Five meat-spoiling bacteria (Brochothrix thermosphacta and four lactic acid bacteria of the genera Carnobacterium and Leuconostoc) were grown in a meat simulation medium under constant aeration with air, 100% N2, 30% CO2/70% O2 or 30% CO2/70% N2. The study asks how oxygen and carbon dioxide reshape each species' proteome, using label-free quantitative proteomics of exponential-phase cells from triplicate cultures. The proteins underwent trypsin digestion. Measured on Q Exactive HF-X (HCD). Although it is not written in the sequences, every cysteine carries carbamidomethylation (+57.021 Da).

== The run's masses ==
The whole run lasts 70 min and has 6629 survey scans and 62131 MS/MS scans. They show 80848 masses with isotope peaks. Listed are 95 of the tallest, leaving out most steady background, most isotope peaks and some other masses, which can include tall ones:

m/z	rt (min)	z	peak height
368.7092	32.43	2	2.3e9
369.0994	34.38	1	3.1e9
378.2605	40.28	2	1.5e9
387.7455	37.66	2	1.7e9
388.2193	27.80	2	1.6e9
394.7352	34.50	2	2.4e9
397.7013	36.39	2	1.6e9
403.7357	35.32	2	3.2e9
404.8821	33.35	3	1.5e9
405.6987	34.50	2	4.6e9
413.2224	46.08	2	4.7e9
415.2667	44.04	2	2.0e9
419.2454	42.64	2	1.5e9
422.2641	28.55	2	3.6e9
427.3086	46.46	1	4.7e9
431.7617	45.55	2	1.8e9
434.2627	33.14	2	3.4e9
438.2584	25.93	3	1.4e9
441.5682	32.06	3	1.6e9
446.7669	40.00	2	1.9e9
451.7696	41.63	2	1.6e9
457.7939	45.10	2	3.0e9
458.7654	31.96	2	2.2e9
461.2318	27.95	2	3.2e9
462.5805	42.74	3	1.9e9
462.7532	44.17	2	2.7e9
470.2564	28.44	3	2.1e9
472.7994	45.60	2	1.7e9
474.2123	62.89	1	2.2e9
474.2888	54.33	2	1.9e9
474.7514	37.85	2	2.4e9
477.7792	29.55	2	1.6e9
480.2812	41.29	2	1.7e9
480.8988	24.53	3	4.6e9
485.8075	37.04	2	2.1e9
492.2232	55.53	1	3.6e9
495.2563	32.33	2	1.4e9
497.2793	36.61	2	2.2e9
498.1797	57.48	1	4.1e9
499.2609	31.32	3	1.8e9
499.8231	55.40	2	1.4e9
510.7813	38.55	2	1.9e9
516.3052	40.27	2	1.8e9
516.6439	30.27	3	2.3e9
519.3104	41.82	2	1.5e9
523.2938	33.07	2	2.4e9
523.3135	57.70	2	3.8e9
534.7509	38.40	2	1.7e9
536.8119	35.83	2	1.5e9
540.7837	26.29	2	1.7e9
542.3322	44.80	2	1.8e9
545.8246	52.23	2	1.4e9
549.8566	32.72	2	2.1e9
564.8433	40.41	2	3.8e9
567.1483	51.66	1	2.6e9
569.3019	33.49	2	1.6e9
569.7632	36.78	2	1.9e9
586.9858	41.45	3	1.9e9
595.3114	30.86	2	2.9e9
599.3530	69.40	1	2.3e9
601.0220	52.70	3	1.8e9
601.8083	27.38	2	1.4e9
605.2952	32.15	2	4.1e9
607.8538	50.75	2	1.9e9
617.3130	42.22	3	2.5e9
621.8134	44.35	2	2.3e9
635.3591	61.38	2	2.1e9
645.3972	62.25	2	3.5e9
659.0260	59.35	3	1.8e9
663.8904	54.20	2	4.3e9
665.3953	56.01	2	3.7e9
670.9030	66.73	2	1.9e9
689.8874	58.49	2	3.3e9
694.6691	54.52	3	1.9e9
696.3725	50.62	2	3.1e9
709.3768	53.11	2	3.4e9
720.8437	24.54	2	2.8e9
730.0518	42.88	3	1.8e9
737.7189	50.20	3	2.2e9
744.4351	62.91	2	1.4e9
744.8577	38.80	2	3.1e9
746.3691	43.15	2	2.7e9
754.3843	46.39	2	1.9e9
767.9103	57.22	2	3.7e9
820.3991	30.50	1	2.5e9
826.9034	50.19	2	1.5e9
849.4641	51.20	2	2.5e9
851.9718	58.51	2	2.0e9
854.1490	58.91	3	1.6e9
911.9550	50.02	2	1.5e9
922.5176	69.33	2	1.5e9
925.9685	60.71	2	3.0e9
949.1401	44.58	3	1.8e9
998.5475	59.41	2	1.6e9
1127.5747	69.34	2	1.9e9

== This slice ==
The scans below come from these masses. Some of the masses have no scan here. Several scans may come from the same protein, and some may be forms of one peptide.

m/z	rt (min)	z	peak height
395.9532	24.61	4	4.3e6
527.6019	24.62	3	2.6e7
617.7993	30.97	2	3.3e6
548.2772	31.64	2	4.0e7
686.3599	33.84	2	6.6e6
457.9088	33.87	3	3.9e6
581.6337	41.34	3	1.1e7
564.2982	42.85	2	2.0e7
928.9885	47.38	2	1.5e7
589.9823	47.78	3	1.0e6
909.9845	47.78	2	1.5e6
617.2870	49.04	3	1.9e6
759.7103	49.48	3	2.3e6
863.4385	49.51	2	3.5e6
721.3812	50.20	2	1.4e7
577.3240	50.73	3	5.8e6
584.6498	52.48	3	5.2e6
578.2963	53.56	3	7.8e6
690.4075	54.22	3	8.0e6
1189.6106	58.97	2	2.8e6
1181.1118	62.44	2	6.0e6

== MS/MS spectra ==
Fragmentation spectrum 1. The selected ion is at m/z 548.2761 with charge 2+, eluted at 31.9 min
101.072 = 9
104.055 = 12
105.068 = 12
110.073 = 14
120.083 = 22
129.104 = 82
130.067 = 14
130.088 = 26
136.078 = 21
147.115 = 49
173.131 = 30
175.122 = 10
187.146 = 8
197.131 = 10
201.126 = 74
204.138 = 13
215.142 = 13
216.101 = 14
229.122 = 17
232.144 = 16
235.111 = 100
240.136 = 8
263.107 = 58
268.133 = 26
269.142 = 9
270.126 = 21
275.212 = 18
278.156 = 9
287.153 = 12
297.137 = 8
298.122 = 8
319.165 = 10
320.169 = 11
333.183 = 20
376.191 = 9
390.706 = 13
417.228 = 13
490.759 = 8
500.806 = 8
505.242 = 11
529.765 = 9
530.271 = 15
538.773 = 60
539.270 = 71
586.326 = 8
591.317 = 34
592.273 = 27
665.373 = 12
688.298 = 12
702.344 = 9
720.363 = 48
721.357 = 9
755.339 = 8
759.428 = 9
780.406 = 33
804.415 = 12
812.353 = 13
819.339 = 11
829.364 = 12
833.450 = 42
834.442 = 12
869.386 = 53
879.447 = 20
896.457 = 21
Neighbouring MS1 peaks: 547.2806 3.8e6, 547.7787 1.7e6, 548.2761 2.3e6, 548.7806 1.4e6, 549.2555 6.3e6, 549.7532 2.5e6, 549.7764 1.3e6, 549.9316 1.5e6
Assigned peaks: 235.111 -> a2, 129.104 -> y1-H2O, 539.270 -> precursor-H2O^2, 263.107 -> b2, 147.115 -> y1, 720.363 -> y6, 833.450 -> y7, 591.317 -> y5, 592.273 -> b5, 130.088 -> y1-NH3, 120.083 -> immonium F, 275.212 -> y2, 417.228 -> y7^2, 688.298 -> b6-H2O, 505.242 -> b4, 376.191 -> b3, 490.759 -> y8^2
Shortlist:
#1 DFLESNDKK: almost certain, 99%
Protein: Alpha/beta hydrolase (RAK27_16000, A0AAW9K2T4)

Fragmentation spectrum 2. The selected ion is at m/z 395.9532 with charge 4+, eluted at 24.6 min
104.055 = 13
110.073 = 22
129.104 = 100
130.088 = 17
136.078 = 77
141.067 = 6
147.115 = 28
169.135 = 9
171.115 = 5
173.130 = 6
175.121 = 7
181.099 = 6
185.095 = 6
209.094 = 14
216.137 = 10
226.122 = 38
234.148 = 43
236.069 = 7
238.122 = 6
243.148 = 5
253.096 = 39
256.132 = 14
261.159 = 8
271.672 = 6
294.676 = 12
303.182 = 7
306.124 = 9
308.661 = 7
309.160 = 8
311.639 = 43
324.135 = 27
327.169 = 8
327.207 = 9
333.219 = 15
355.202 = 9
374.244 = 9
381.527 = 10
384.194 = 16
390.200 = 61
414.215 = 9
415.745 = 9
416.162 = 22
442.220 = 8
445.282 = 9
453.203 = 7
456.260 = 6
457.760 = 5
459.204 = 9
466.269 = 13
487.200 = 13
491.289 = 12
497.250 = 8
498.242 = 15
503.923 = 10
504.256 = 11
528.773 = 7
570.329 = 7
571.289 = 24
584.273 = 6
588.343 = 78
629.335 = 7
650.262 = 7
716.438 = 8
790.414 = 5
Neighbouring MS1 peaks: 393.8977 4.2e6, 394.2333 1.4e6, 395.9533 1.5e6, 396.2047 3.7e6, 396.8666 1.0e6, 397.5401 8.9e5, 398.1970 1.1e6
Assigned peaks: 129.104 -> y1-H2O, 588.343 -> y6, 136.078 -> immonium Y, 234.148 -> y2, 253.096 -> internal DH, 147.115 -> y1, 324.135 -> b3, 110.073 -> immonium H, 416.162 -> internal DHY, 130.088 -> y1-NH3, 333.219 -> y3, 256.132 -> internal PSA, 466.269 -> y9^2, 487.200 -> b4, 294.676 -> y6^2, 491.289 -> y5, 504.256 -> y13^3 M+1, 503.923 -> y13^3, 216.137 -> y2-H2O, 355.202 -> internal PSAV, 459.204 -> a4, 415.745 -> y8^2, 306.124 -> b3-H2O, 716.438 -> y7, 650.262 -> b5, 629.335 -> y11^2, 570.329 -> y6-H2O, 185.095 -> internal PS, 238.122 -> internal PSA-H2O, 457.760 -> y9-NH3^2, 171.115 -> internal AV, 243.148 -> internal NK
Shortlist:
#1 ADHYYTNKPSAVSK: almost certain, 99%
Protein: Class I SAM-dependent methyltransferase (RAK27_12575, A0AAW9K4J4)

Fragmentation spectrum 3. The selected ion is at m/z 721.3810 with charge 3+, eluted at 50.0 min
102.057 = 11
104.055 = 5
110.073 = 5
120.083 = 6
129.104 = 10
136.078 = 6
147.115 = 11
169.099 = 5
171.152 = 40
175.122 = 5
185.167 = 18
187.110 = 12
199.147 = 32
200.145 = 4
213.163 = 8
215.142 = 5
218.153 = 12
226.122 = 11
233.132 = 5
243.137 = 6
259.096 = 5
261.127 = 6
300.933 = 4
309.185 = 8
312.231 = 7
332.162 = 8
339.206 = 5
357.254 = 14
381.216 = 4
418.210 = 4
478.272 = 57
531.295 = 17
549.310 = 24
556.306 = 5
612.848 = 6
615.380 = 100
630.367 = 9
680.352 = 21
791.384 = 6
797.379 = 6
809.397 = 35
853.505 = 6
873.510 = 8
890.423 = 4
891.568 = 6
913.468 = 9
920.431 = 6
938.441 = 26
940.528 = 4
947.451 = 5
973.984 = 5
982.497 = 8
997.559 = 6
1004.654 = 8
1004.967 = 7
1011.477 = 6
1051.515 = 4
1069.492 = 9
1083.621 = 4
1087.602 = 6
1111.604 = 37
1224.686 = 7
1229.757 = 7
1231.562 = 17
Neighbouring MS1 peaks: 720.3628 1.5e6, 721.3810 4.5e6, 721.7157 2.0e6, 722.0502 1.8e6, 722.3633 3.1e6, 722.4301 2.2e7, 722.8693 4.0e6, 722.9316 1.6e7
Assigned peaks: 478.272 -> y4, 171.152 -> a2, 1111.604 -> b11, 809.397 -> y7, 199.147 -> b2, 938.441 -> y8, 549.310 -> y5, 680.352 -> y6, 185.167 -> internal VI-CO, 218.153 -> y2, 147.115 -> y1, 102.057 -> immonium E, 129.104 -> y1-H2O, 332.162 -> internal APY, 213.163 -> internal VI, 982.497 -> y18^2, 1224.686 -> b12, 312.231 -> b3, 997.559 -> b10, 920.431 -> y8-H2O, 136.078 -> immonium Y, 853.505 -> b8, 243.137 -> internal LE, 791.384 -> y7-H2O, 612.848 -> b12^2, 261.127 -> internal PY, 110.073 -> immonium H, 169.099 -> internal AP, 104.055 -> immonium M, 556.306 -> b11^2, 973.984 -> y18-NH3^2, 233.132 -> internal PY-CO, 215.142 -> internal LE-CO, 259.096 -> internal EE, 381.216 -> y3
Shortlist:
#1 VVILAHGYSGNLEEMAPYAK: almost certain, 99%
Protein: Alpha/beta hydrolase (RAK27_16000, A0AAW9K2T4)

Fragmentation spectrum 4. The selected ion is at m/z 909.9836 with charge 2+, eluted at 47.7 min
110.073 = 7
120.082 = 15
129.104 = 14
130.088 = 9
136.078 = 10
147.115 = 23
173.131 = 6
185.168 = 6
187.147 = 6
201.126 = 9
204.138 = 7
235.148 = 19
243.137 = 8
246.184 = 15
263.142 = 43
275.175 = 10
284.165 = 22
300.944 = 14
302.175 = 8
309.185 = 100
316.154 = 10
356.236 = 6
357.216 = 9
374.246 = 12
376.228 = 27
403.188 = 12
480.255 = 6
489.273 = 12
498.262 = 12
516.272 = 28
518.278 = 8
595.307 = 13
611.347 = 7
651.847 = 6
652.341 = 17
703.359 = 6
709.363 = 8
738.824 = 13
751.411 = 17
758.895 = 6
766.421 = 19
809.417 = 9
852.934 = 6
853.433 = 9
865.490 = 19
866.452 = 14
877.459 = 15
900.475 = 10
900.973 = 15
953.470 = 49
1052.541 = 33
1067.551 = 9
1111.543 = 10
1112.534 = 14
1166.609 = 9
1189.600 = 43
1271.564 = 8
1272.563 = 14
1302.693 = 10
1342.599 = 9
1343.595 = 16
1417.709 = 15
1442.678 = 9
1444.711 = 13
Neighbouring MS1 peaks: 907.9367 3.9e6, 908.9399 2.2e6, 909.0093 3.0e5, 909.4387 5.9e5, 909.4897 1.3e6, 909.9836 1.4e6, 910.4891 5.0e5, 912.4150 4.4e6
Assigned peaks: 953.470 -> y8, 1189.600 -> y10, 263.142 -> internal VY, 1052.541 -> y9, 516.272 -> b5, 147.115 -> y1, 284.165 -> b3-H2O, 235.148 -> internal VY-CO, 766.421 -> b7, 865.490 -> b8, 751.411 -> y6, 652.341 -> y5, 246.184 -> y2, 900.973 -> precursor-NH3^2, 1417.709 -> y12, 129.104 -> y1-H2O, 595.307 -> y10^2, 1444.711 -> b13, 374.246 -> y3, 403.188 -> internal STVD, 498.262 -> b5-H2O, 489.273 -> y4, 136.078 -> immonium Y, 316.154 -> internal TVD, 900.475 -> precursor-H2O^2, 1302.693 -> y11, 357.216 -> y3-NH3, 1166.609 -> b11, 853.433 -> y15^2 M+1, 809.417 -> y14^2, 201.126 -> b2, 130.088 -> y1-NH3, 1067.551 -> b10, 709.363 -> y12^2, 302.175 -> b3, 611.347 -> b6-H2O, 110.073 -> immonium H, 173.131 -> a2, 758.895 -> y13^2, 852.934 -> y15^2, 651.847 -> y11^2, 356.236 -> y3-H2O
Shortlist:
#1 ISTVDIHVSDVYDQVK as its M+1 isotope: almost certain, 99%
Protein: Class I SAM-dependent methyltransferase (RAK27_12575, A0AAW9K4J4)

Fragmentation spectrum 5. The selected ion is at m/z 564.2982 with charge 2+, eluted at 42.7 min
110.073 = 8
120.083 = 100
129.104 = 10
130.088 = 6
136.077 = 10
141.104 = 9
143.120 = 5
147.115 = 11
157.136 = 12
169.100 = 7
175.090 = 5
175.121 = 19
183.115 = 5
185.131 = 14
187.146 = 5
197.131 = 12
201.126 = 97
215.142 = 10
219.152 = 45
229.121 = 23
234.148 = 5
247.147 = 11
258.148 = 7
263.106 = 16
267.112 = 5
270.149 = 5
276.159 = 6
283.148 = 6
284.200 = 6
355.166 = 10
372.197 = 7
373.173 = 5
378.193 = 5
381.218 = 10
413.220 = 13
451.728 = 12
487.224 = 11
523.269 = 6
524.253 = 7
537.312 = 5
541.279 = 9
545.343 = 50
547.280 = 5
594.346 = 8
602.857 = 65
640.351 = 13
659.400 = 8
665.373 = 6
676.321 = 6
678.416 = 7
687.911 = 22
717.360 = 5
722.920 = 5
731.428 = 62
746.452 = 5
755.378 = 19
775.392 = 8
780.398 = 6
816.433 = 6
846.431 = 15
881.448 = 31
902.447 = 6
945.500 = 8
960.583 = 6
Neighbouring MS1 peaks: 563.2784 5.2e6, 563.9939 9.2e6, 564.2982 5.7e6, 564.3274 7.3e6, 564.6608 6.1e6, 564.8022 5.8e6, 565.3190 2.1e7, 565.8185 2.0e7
Assigned peaks: 120.083 -> immonium F, 219.152 -> a2, 881.448 -> y8, 247.147 -> b2, 147.115 -> y1, 381.218 -> y3, 129.104 -> y1-H2O, 665.373 -> y6, 130.088 -> y1-NH3, 780.398 -> y7, 234.148 -> y2, 537.312 -> y5
Shortlist:
#1 FVTDQGVFSK: almost certain, 99%
Protein: Class I SAM-dependent methyltransferase (RAK27_12575, A0AAW9K4J4)

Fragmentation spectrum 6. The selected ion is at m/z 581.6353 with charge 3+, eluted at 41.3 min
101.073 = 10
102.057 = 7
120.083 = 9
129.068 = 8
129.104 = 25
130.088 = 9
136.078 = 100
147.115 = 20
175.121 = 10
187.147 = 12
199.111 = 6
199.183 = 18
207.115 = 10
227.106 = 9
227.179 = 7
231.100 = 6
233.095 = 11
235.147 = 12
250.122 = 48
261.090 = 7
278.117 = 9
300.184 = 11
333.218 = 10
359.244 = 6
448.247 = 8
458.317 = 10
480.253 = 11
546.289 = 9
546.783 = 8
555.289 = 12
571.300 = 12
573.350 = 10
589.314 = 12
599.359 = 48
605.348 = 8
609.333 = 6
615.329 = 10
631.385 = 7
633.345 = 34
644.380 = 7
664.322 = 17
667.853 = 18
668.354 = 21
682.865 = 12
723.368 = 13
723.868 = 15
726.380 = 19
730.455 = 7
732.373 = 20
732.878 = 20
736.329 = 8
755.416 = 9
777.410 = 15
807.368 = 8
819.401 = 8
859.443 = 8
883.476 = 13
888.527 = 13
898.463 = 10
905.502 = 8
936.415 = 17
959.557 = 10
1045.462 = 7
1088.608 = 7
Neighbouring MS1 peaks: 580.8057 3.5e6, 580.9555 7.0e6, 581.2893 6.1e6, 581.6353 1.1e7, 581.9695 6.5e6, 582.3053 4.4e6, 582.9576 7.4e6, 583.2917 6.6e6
Assigned peaks: 136.078 -> immonium Y, 129.104 -> y1-H2O, 147.115 -> y1, 726.380 -> y13^2, 888.527 -> y8, 682.865 -> y12^2, 101.073 -> a2, 959.557 -> y9, 120.083 -> immonium F, 130.088 -> y1-NH3, 129.068 -> b2, 102.057 -> immonium E, 631.385 -> y5, 730.455 -> y6, 1088.608 -> y10, 609.333 -> y11^2
Shortlist:
#1 AGYSFEEASAVEQVKK: almost certain, 99%
Protein: Alpha/beta hydrolase (RAK27_16000, A0AAW9K2T4)
Further peaks fit a co-eluting peptide: NYETEAQKLTDDSVK/3 at m/z 580.96, with 278.117 -> b2, 333.218 -> y3, 448.247 -> y4, 664.322 -> y6, 777.410 -> y7, 905.502 -> y8

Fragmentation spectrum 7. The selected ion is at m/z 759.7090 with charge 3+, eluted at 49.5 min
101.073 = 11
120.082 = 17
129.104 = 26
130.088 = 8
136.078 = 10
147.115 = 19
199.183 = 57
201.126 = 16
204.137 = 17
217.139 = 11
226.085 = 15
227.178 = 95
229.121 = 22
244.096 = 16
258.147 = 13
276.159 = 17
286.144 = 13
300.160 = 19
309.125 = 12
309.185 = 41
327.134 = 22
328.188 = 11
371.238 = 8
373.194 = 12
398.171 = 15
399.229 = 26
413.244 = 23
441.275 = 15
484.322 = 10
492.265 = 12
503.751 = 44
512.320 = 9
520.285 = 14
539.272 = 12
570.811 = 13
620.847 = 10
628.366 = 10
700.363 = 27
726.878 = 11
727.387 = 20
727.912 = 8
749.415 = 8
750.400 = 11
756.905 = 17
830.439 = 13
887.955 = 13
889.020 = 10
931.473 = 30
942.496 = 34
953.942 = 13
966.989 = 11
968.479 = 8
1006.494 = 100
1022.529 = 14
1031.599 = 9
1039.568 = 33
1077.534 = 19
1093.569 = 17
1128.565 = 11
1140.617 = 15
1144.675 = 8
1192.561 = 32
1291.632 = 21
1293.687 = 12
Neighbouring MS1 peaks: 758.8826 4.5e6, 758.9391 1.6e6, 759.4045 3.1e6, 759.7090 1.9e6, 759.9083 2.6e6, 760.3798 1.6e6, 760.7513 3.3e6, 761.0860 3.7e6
Assigned peaks: 1039.568 -> y10, 931.473 -> y17^2, 700.363 -> y13^2, 129.104 -> y1-H2O, 327.134 -> b3-H2O, 147.115 -> y1, 276.159 -> y2, 120.082 -> immonium F, 756.905 -> y14^2, 244.096 -> b2, 1140.617 -> y11, 398.171 -> b4-H2O, 226.085 -> b2-H2O, 520.285 -> y10^2, 887.955 -> y16^2, 830.439 -> y15^2, 258.147 -> y2-H2O, 570.811 -> y11^2, 373.194 -> internal LCV, 966.989 -> y18^2, 130.088 -> y1-NH3
Shortlist:
#1 ENTASDFLCVTPGIRPAGDEK: almost certain, 99%
Protein: Orotidine 5'-phosphate decarboxylase (pyrF, A0AAW9JWQ0)
Further peaks fit a co-eluting peptide: ILVDAPCSGLGLM(ox)R/2 at m/z 759.41, with 227.178 -> b2, 441.275 -> b4, 492.265 -> y4, 1006.494 -> y9, 1077.534 -> y10, 1192.561 -> y11, 1291.632 -> y12

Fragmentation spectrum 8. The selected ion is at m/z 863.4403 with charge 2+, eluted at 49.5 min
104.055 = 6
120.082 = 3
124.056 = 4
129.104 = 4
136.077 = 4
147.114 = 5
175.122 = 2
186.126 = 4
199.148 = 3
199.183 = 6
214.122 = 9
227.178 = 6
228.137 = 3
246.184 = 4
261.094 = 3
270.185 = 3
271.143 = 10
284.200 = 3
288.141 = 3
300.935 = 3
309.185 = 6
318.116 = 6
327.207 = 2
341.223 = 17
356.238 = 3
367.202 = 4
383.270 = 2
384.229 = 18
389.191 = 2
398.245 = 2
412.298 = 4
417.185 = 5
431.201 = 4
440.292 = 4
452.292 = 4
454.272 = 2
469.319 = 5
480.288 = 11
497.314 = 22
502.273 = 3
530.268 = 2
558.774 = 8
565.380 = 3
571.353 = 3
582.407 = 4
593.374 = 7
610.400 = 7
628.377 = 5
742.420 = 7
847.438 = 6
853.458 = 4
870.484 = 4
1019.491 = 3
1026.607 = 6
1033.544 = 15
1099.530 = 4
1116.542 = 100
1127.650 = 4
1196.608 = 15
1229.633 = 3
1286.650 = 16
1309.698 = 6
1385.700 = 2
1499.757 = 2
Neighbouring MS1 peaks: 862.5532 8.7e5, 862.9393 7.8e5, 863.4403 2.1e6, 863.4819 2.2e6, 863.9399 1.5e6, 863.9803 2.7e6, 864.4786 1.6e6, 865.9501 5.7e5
Assigned peaks: 1033.544 -> y9, 1196.608 -> y10, 742.420 -> y7, 104.055 -> immonium M, 318.116 -> internal GME, 1309.698 -> y11, 417.185 -> b4, 147.114 -> y1, 628.377 -> y6, 246.184 -> y2, 870.484 -> y8, 136.077 -> immonium Y, 431.201 -> internal GMEL, 129.104 -> a2, 853.458 -> y8-NH3, 502.273 -> a5, 288.141 -> b3, 571.353 -> y5, 530.268 -> b5, 389.191 -> a4
Shortlist:
#1 VGMELYYQNGPEVVK: almost certain, 99%
Protein: Orotidine 5'-phosphate decarboxylase (pyrF, A0AAW9JWQ0)
Further peaks fit a co-eluting peptide: IINVGIPGDTTNGGLER/2 at m/z 863.48, with 175.122 -> y1, 227.178 -> b2, 341.223 -> b3, 440.292 -> b4, 497.314 -> b5, 610.400 -> b6, 847.438 -> y8, 1019.491 -> y10, 1116.542 -> y11, 1229.633 -> y12, 1286.650 -> y13, 1499.757 -> y15

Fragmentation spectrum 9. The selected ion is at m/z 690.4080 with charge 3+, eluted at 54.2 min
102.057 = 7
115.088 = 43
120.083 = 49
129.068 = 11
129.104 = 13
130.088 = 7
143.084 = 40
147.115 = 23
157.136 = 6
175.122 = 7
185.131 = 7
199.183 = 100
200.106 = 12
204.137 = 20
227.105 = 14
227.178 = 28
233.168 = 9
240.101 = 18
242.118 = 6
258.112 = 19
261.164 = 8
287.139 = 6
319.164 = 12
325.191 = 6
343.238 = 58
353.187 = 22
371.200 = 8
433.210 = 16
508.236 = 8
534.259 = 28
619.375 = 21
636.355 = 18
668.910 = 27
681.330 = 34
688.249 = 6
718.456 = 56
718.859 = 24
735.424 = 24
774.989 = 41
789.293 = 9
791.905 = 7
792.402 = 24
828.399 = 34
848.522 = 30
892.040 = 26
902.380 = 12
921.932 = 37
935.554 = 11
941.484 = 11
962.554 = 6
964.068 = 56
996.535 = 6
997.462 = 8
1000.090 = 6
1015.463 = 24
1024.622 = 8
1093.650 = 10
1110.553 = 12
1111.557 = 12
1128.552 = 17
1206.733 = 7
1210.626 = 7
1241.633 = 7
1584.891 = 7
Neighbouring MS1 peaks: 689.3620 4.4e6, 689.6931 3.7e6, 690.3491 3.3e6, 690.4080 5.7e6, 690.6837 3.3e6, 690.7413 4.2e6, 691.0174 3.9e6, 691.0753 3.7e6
Assigned peaks: 343.238 -> y3, 964.068 -> y19^2, 120.083 -> immonium F, 115.088 -> a2, 774.989 -> y15^2, 143.084 -> b2, 848.522 -> y16^2, 668.910 -> y13^2, 892.040 -> y17^2, 147.115 -> y1, 619.375 -> y12^2, 258.112 -> internal AAD, 129.104 -> y1-H2O, 200.106 -> b3, 935.554 -> y18^2, 1024.622 -> y10, 371.200 -> internal LAAD, 130.088 -> y1-NH3, 287.139 -> b4
Shortlist:
#1 AAGSSFIVVGRPITLAADPVK: almost certain, 99%
Protein: Orotidine 5'-phosphate decarboxylase (pyrF, A0AAW9JWQ0)

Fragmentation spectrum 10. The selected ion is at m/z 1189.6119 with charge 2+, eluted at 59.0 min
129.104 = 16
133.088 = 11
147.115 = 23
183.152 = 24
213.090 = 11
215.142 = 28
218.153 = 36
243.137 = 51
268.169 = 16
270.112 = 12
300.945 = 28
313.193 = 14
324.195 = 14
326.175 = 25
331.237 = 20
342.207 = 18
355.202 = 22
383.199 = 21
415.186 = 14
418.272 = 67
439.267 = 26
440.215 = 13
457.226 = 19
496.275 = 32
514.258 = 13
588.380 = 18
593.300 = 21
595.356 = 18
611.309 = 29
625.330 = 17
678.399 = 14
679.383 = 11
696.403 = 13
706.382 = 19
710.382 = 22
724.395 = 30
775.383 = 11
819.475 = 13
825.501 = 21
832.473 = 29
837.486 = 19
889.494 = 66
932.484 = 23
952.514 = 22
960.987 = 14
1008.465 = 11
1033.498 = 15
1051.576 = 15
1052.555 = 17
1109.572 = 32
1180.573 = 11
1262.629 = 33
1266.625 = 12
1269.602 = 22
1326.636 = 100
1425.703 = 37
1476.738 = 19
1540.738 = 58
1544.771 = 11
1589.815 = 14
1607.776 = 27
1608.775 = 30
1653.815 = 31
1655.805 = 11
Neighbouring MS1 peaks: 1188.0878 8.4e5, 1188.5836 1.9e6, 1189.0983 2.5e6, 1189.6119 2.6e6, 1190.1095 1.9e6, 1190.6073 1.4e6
Assigned peaks: 1326.636 -> y13, 418.272 -> y4, 889.494 -> y9, 1540.738 -> y15, 243.137 -> b2, 1425.703 -> y14, 218.153 -> y2, 1262.629 -> y13-CH4SO, 1109.572 -> y11, 1653.815 -> y16, 724.395 -> b7, 832.473 -> y8, 611.309 -> b6, 215.142 -> a2, 932.484 -> y18^2, 147.115 -> y1, 952.514 -> b9, 1269.602 -> y12, 593.300 -> b6-H2O, 383.199 -> internal DGPI, 331.237 -> y3, 837.486 -> b8, 706.382 -> b7-H2O, 1476.738 -> y15-CH4SO, 588.380 -> y6, 595.356 -> internal PILDVG, 342.207 -> b3, 1052.555 -> y10, 268.169 -> internal GPI, 129.104 -> y1-H2O, 1051.576 -> b10, 1589.815 -> y16-CH4SO, 960.987 -> y19^2, 324.195 -> b3-H2O, 819.475 -> b8-H2O, 696.403 -> a7, 514.258 -> b5, 270.112 -> internal DGP
Shortlist:
#1 ELVDGPILDVGCGYGPM(ox)GLSLAK as its M+1 isotope: almost certain, 98%
Protein: Class I SAM-dependent methyltransferase (RAK27_12575, A0AAW9K4J4)

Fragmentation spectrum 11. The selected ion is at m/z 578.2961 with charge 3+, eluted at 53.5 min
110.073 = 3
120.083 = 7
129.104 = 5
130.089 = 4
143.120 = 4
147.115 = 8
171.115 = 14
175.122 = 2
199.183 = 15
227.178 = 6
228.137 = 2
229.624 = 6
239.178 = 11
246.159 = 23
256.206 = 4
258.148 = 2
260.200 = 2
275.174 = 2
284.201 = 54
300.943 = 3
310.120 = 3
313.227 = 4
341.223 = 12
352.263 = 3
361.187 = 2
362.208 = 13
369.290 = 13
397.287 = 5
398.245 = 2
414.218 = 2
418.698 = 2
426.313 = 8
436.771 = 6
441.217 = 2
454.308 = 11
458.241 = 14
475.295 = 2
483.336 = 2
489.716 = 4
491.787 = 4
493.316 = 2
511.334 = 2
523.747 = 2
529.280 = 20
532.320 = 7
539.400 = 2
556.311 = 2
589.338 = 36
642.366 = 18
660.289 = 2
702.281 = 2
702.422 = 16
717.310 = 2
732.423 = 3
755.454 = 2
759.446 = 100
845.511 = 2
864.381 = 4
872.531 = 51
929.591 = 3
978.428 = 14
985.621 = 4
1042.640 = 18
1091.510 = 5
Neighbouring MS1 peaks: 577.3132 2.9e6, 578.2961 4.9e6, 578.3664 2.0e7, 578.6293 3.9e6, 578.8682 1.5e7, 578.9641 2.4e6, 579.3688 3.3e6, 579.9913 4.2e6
Assigned peaks: 246.159 -> y2, 529.280 -> y5, 642.366 -> y6, 978.428 -> b8, 458.241 -> y4, 341.223 -> internal NIL, 120.083 -> immonium F, 229.624 -> y4^2, 1091.510 -> b9, 864.381 -> b7, 489.716 -> b8^2, 110.073 -> immonium H, 717.310 -> b6, 175.122 -> y1, 755.454 -> y7, 660.289 -> b5, 441.217 -> y4-NH3, 361.187 -> y3, 414.218 -> b3
Shortlist:
#1 LYHDMGFNILAPDAR: almost certain, 99%
Protein: Alpha/beta hydrolase (RAK27_16000, A0AAW9K2T4)
Further peaks fit a co-eluting peptide: IGIIGLGGISQK/2 at m/z 578.37, with 147.115 -> y1, 171.115 -> b2, 275.174 -> y2, 284.201 -> b3, 362.208 -> y3, 397.287 -> b4, 454.308 -> b5, 475.295 -> y4, 589.338 -> y6, 702.422 -> y7, 759.446 -> y8, 872.531 -> y9, 985.621 -> y10, 1042.640 -> y11

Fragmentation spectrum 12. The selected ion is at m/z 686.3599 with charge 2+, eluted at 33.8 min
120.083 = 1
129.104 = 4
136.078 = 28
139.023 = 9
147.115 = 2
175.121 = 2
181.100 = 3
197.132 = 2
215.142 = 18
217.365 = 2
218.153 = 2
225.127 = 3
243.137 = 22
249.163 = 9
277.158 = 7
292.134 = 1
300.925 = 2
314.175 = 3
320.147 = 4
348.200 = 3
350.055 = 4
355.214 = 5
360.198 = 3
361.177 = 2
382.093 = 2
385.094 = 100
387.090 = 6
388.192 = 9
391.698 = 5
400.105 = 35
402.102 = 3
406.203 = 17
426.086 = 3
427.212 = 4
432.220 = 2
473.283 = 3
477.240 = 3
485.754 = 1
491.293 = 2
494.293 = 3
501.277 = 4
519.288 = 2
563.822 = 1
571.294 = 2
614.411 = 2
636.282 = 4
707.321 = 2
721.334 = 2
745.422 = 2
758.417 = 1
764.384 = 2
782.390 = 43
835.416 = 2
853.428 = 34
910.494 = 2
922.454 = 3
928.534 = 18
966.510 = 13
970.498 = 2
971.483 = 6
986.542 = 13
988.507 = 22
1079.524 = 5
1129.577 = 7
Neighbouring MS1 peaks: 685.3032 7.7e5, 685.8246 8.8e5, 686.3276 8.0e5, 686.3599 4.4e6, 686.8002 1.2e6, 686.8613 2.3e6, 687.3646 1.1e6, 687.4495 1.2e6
Assigned peaks: 782.390 -> y7, 853.428 -> y8, 136.078 -> immonium Y, 243.137 -> b2, 215.142 -> a2, 406.203 -> b3, 966.510 -> y9, 388.192 -> b3-H2O, 249.163 -> internal LY-CO, 277.158 -> internal LY, 1129.577 -> y10, 355.214 -> y3, 391.698 -> y7^2, 636.282 -> internal PNSEHA, 129.104 -> y1-H2O, 501.277 -> b4-H2O, 225.127 -> b2-H2O, 835.416 -> y8-H2O, 519.288 -> b4, 491.293 -> a4, 764.384 -> y7-H2O, 571.294 -> y5, 218.153 -> y2, 147.115 -> y1
Shortlist:
#1 ELYIAPNSEHAK: almost certain, 99%
Protein: Alpha/beta hydrolase (RAK27_16000, A0AAW9K2T4)

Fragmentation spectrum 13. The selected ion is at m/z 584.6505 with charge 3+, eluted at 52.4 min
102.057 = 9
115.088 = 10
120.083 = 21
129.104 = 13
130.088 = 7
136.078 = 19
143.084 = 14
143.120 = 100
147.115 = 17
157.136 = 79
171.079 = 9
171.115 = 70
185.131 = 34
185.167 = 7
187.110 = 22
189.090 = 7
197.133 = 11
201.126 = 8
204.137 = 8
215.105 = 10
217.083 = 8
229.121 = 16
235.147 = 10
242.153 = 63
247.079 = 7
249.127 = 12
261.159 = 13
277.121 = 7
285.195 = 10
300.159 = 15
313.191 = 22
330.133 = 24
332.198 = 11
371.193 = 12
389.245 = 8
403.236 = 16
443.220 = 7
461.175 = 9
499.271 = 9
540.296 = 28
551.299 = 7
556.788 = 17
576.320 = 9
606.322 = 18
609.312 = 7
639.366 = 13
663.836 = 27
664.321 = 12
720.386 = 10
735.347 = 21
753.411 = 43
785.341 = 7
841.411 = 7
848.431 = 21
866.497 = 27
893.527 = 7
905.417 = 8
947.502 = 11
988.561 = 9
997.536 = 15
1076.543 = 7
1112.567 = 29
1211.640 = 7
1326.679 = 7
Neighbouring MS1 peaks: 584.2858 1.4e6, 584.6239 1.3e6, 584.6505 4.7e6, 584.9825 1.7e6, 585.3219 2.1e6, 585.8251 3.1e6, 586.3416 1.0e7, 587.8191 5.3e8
Assigned peaks: 143.120 -> a2, 157.136 -> internal LA-CO, 171.115 -> b2, 242.153 -> b3, 753.411 -> y8, 185.131 -> internal LA, 1112.567 -> y11, 540.296 -> y6, 663.836 -> y13^2, 866.497 -> y9, 330.133 -> internal DVD, 187.110 -> y2-NH3, 313.191 -> b4, 606.322 -> y12^2, 556.788 -> y11^2, 147.115 -> y1, 229.121 -> internal LD, 403.236 -> y5, 997.536 -> y10, 300.159 -> internal ALD, 143.084 -> internal AA, 129.104 -> y1-H2O, 261.159 -> y3, 639.366 -> y7, 332.198 -> y4, 720.386 -> y14^2, 215.105 -> internal DV, 285.195 -> a4, 115.088 -> internal AA-CO, 461.175 -> internal DVDM, 499.271 -> y10^2, 204.137 -> y2, 201.126 -> internal LD-CO, 443.220 -> internal LDVD, 130.088 -> y1-NH3, 247.079 -> internal DM, 1211.640 -> y12
Shortlist:
#1 GLAALDVDMINVHAAGGK: almost certain, 99%
Protein: Orotidine 5'-phosphate decarboxylase (pyrF, A0AAW9JWQ0)

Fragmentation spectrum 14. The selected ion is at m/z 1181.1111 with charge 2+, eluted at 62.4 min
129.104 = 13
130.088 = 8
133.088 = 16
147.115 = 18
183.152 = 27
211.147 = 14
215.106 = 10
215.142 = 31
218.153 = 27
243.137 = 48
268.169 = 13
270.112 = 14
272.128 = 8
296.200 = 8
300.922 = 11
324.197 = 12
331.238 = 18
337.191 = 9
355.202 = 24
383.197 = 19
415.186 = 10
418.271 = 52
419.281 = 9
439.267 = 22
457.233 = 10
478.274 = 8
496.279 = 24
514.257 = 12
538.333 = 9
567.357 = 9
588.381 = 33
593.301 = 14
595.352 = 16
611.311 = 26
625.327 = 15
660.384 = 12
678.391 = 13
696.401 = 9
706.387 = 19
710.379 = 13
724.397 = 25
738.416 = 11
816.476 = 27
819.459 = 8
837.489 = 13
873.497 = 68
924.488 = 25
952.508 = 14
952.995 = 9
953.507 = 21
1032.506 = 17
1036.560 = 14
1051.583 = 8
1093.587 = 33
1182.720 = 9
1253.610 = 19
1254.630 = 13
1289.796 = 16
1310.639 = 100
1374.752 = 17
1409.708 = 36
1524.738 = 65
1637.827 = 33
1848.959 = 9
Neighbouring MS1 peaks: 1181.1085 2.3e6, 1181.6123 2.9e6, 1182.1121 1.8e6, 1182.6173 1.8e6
Assigned peaks: 1310.639 -> y13, 873.497 -> y9, 1524.738 -> y15, 418.271 -> y4, 243.137 -> b2, 1409.708 -> y14, 1637.827 -> y16, 1093.587 -> y11, 588.381 -> y6, 215.142 -> a2, 816.476 -> y8, 218.153 -> y2, 183.152 -> internal PI-CO, 611.311 -> b6, 724.397 -> b7, 924.488 -> y18^2, 383.197 -> internal DGPI, 1253.610 -> y12, 706.387 -> b7-H2O, 147.115 -> y1, 331.238 -> y3, 595.352 -> internal PILDVG, 270.112 -> internal DGP, 952.508 -> b9, 593.301 -> b6-H2O, 1036.560 -> y10, 211.147 -> internal PI, 129.104 -> y1-H2O, 268.169 -> internal GPI, 837.489 -> b8, 514.257 -> b5, 324.197 -> b3-H2O, 457.233 -> b4, 215.106 -> internal VD, 696.401 -> a7, 538.333 -> internal PILDV, 952.995 -> y19^2, 130.088 -> y1-NH3, 1051.583 -> b10, 272.128 -> internal VDG
Shortlist:
#1 ELVDGPILDVGCGYGPMGLSLAK: almost certain, 99%
Protein: Class I SAM-dependent methyltransferase (RAK27_12575, A0AAW9K4J4)

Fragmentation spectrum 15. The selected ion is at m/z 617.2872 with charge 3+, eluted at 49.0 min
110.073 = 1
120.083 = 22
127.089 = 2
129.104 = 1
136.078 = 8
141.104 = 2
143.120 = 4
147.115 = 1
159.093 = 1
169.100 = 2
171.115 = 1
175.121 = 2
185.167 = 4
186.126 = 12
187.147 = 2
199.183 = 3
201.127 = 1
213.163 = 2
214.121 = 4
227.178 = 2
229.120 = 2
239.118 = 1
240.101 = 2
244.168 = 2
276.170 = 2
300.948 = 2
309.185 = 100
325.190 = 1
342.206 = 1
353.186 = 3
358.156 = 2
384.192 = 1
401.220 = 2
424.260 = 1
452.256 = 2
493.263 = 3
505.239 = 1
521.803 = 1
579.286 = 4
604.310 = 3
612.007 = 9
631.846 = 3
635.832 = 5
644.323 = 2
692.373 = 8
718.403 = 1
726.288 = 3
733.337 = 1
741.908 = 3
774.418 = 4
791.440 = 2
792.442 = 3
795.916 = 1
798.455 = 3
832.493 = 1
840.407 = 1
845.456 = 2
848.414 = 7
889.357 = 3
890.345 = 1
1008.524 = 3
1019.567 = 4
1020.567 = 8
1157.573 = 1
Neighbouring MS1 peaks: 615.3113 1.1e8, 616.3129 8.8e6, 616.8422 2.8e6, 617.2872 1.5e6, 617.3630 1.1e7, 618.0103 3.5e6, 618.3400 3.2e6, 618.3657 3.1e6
Assigned peaks: 120.083 -> immonium F, 136.078 -> immonium Y, 848.414 -> y7, 726.288 -> b8, 889.357 -> b9, 644.323 -> y5, 401.220 -> y3, 175.121 -> y1, 110.073 -> immonium H, 384.192 -> y3-NH3, 159.093 -> immonium W
Shortlist:
#1 GHGSSEGNYIGFGWPER: more likely than not, 75%
Protein: Alpha/beta hydrolase (RAK27_16000, A0AAW9K2T4), if the peptide is right

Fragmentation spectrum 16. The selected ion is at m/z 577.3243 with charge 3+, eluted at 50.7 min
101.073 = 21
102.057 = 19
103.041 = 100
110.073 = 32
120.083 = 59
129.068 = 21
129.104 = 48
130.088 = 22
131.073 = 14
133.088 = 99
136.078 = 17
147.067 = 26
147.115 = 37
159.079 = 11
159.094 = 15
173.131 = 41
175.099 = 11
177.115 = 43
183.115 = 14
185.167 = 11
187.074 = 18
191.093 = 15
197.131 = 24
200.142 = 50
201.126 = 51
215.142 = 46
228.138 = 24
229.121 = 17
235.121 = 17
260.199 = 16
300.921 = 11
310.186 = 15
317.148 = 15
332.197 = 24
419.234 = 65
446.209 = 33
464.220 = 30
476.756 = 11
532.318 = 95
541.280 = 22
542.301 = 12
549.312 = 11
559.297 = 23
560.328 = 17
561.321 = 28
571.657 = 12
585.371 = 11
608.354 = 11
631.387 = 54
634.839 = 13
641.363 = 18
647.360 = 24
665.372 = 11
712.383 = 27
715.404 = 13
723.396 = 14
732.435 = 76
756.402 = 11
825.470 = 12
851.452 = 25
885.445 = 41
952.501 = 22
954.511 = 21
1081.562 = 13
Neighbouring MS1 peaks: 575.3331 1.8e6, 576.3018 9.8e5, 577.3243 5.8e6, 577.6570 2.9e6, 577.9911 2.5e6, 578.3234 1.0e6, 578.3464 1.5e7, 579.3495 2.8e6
Assigned peaks: 201.126 -> a2, 129.104 -> y1-H2O, 147.115 -> y1, 110.073 -> immonium H, 851.452 -> y7, 647.360 -> b6-H2O, 130.088 -> y1-NH3, 952.501 -> y8, 102.057 -> a1, 136.078 -> immonium Y, 229.121 -> b2, 560.328 -> y4, 260.199 -> y2, 723.396 -> y5, 665.372 -> b6, 476.756 -> y8^2
Shortlist:
#1 EVVHSILTGAYHYLK: almost certain, 98%
Protein: Class I SAM-dependent methyltransferase (RAK27_12575, A0AAW9K4J4)
Further peaks fit a co-eluting peptide: NLDKAVDELTVISGQK/3 at m/z 577.32, with 228.138 -> b2, 332.197 -> y3, 419.234 -> y4, 532.318 -> y5, 542.301 -> b5, 631.387 -> y6, 732.435 -> y7, 756.402 -> b7, 885.445 -> b8

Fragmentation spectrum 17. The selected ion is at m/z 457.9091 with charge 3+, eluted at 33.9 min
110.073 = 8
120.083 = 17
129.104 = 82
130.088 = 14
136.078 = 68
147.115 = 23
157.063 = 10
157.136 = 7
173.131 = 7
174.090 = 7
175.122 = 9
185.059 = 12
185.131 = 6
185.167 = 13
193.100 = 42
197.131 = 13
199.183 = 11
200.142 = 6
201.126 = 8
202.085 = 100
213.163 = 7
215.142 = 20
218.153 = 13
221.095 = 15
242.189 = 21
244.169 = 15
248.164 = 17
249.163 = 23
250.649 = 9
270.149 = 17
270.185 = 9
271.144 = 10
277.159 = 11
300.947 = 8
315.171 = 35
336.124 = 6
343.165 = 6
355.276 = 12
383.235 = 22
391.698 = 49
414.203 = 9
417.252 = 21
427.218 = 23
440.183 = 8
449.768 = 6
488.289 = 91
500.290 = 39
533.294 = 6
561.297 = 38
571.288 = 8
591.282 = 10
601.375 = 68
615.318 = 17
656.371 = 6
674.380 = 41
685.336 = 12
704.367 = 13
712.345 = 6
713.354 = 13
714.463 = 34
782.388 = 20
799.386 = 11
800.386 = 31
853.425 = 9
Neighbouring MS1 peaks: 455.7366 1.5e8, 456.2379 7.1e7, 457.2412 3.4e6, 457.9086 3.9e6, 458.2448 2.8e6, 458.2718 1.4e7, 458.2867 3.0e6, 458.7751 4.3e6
Same neutral mass as scan 12, at another charge and at about the same time. Shared peaks include scan 12's y1, y2, y5, y7, y7^2 and y8.
Assigned peaks: 129.104 -> y1-H2O, 136.078 -> immonium Y, 391.698 -> y7^2, 427.218 -> y8^2, 147.115 -> y1, 782.388 -> y7, 215.142 -> a2, 130.088 -> y1-NH3, 218.153 -> y2, 685.336 -> y6, 853.425 -> y8, 201.126 -> y2-NH3, 571.288 -> y5, 110.073 -> immonium H, 200.142 -> y2-H2O
Shortlist:
#1 ELYIAPNSEHAK: almost certain, 99%
Protein: Alpha/beta hydrolase (RAK27_16000, A0AAW9K2T4)

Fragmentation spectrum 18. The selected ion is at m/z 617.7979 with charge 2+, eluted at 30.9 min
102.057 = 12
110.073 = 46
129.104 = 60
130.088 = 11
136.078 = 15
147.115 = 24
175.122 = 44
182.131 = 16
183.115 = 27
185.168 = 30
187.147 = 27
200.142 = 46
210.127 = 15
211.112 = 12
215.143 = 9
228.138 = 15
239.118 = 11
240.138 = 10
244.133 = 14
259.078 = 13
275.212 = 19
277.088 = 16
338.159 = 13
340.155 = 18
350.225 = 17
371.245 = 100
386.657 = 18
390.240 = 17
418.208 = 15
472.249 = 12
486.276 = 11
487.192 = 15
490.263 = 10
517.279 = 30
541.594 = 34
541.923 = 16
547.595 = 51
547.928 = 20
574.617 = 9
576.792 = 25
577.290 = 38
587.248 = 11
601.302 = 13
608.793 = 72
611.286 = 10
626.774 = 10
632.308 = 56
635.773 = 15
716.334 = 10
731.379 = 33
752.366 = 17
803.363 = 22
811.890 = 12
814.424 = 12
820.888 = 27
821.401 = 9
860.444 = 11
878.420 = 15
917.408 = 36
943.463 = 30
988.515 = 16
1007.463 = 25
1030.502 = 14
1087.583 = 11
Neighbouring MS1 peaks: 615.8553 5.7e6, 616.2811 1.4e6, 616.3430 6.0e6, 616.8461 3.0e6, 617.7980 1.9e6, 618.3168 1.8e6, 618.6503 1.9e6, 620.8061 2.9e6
Assigned peaks: 608.793 -> precursor-H2O^2, 632.308 -> y5, 200.142 -> a2, 175.122 -> y1, 731.379 -> y6, 517.279 -> y4, 943.463 -> y8-CH4SO, 1007.463 -> y8, 340.155 -> b3-NH3, 228.138 -> b2, 210.127 -> b2-H2O, 487.192 -> b4-NH3, 418.208 -> y3, 878.420 -> y7, 211.112 -> b2-NH3, 102.057 -> immonium E
Shortlist:
#1 QVEM(ox)VDVNER: almost certain, 99%
Protein: Class I SAM-dependent methyltransferase (RAK27_12575, A0AAW9K4J4)
Further peaks fit a co-eluting peptide: IVHTDEKINSDDDPVR/3 at m/z 618.32, with 350.225 -> b3, 371.245 -> y3, 486.276 -> y4, 601.302 -> y5, 716.334 -> y6, 803.363 -> y7, 917.408 -> y8, 1030.502 -> y9

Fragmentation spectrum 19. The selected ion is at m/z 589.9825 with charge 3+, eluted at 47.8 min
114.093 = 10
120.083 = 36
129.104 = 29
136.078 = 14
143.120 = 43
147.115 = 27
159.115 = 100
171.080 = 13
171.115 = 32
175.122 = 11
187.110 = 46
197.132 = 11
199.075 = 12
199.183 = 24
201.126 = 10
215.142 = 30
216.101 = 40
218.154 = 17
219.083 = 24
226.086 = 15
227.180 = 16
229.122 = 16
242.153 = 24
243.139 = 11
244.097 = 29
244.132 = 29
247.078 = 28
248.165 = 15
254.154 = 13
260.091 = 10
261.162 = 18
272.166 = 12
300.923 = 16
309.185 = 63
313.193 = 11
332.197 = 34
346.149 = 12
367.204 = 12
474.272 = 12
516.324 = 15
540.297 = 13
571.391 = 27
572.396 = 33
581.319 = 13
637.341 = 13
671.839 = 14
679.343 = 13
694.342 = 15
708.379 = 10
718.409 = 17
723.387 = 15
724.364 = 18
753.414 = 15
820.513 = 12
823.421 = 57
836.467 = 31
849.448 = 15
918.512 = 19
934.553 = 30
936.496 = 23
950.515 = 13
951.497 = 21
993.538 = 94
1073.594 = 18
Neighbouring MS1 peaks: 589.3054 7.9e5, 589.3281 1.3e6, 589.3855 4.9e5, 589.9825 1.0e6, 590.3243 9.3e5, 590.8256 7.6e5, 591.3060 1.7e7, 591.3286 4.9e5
Against scan 13, this peptide measures about 16.00 Da heavier. The peaks in common include scan 13's b2, b3, b4, y1, y3, y4, y6 and y8. Moved by the same mass, divided by the ion's charge: scan 13's y13^2 to 671.839.
Assigned peaks: 187.110 -> y2-NH3, 143.120 -> a2, 332.197 -> y4, 171.115 -> b2, 244.132 -> y3-NH3, 129.104 -> y1-H2O, 147.115 -> y1, 242.153 -> b3, 261.162 -> y3, 753.414 -> y8, 671.839 -> y13^2, 540.297 -> y6, 313.193 -> b4
Shortlist:
#1 GLAALDVDM(ox)INVHAAGGK: highly likely, 90%
Protein: Orotidine 5'-phosphate decarboxylase (pyrF, A0AAW9JWQ0)
Further peaks fit a co-eluting peptide: EILDAYGLER/2 at m/z 589.82, with 175.122 -> y1, 243.139 -> b2, 474.272 -> y4, 637.341 -> y5, 708.379 -> y6, 936.496 -> y8

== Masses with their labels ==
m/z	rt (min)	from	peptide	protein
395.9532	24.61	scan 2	ADHYYTNKPSAVSK	Class I SAM-dependent methyltransferase (A0AAW9K4J4)
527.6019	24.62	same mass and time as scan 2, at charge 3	ADHYYTNKPSAVSK	Class I SAM-dependent methyltransferase (A0AAW9K4J4)
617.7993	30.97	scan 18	QVEM(ox)VDVNER	Class I SAM-dependent methyltransferase (A0AAW9K4J4)
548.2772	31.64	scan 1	DFLESNDKK	Alpha/beta hydrolase (A0AAW9K2T4)
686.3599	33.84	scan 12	ELYIAPNSEHAK	Alpha/beta hydrolase (A0AAW9K2T4)
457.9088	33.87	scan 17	ELYIAPNSEHAK	Alpha/beta hydrolase (A0AAW9K2T4)
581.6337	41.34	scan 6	AGYSFEEASAVEQVKK	Alpha/beta hydrolase (A0AAW9K2T4)
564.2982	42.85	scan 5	FVTDQGVFSK	Class I SAM-dependent methyltransferase (A0AAW9K4J4)
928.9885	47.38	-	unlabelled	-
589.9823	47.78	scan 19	GLAALDVDM(ox)INVHAAGGK	pyrF
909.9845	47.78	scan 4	ISTVDIHVSDVYDQVK as its M+1 isotope	Class I SAM-dependent methyltransferase (A0AAW9K4J4)
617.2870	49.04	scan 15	GHGSSEGNYIGFGWPER (uncertain)	Alpha/beta hydrolase (A0AAW9K2T4), if the peptide is right
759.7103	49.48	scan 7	ENTASDFLCVTPGIRPAGDEK	pyrF
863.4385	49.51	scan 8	VGMELYYQNGPEVVK	pyrF
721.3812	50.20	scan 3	VVILAHGYSGNLEEMAPYAK	Alpha/beta hydrolase (A0AAW9K2T4)
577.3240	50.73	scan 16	EVVHSILTGAYHYLK	Class I SAM-dependent methyltransferase (A0AAW9K4J4)
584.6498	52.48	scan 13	GLAALDVDMINVHAAGGK	pyrF
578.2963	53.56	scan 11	LYHDMGFNILAPDAR	Alpha/beta hydrolase (A0AAW9K2T4)
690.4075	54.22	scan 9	AAGSSFIVVGRPITLAADPVK	pyrF
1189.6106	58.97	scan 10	ELVDGPILDVGCGYGPM(ox)GLSLAK as its M+1 isotope	Class I SAM-dependent methyltransferase (A0AAW9K4J4)
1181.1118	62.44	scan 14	ELVDGPILDVGCGYGPMGLSLAK	Class I SAM-dependent methyltransferase (A0AAW9K4J4)

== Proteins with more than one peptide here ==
- Scans 1, 3, 6, 11, 12 and 17: 5 peptides of Alpha/beta hydrolase (RAK27_16000, A0AAW9K2T4). These scans cover residues 38-46, 92-126, 230-245 and 278-289 of its 312 residues. Scan 15 may belong here too.
- Scans 2, 4, 5, 10, 14, 16 and 18: 6 peptides of Class I SAM-dependent methyltransferase (RAK27_12575, A0AAW9K4J4). These scans cover residues 2-15, 30-39, 57-79, 85-94, 108-123 and 141-155 of its 203 residues.
- Scans 7, 8, 9, 13 and 19: 4 peptides of Orotidine 5'-phosphate decarboxylase (pyrF, A0AAW9JWQ0). These scans cover residues 33-47, 75-92, 170-190 and 204-224 of its 238 residues.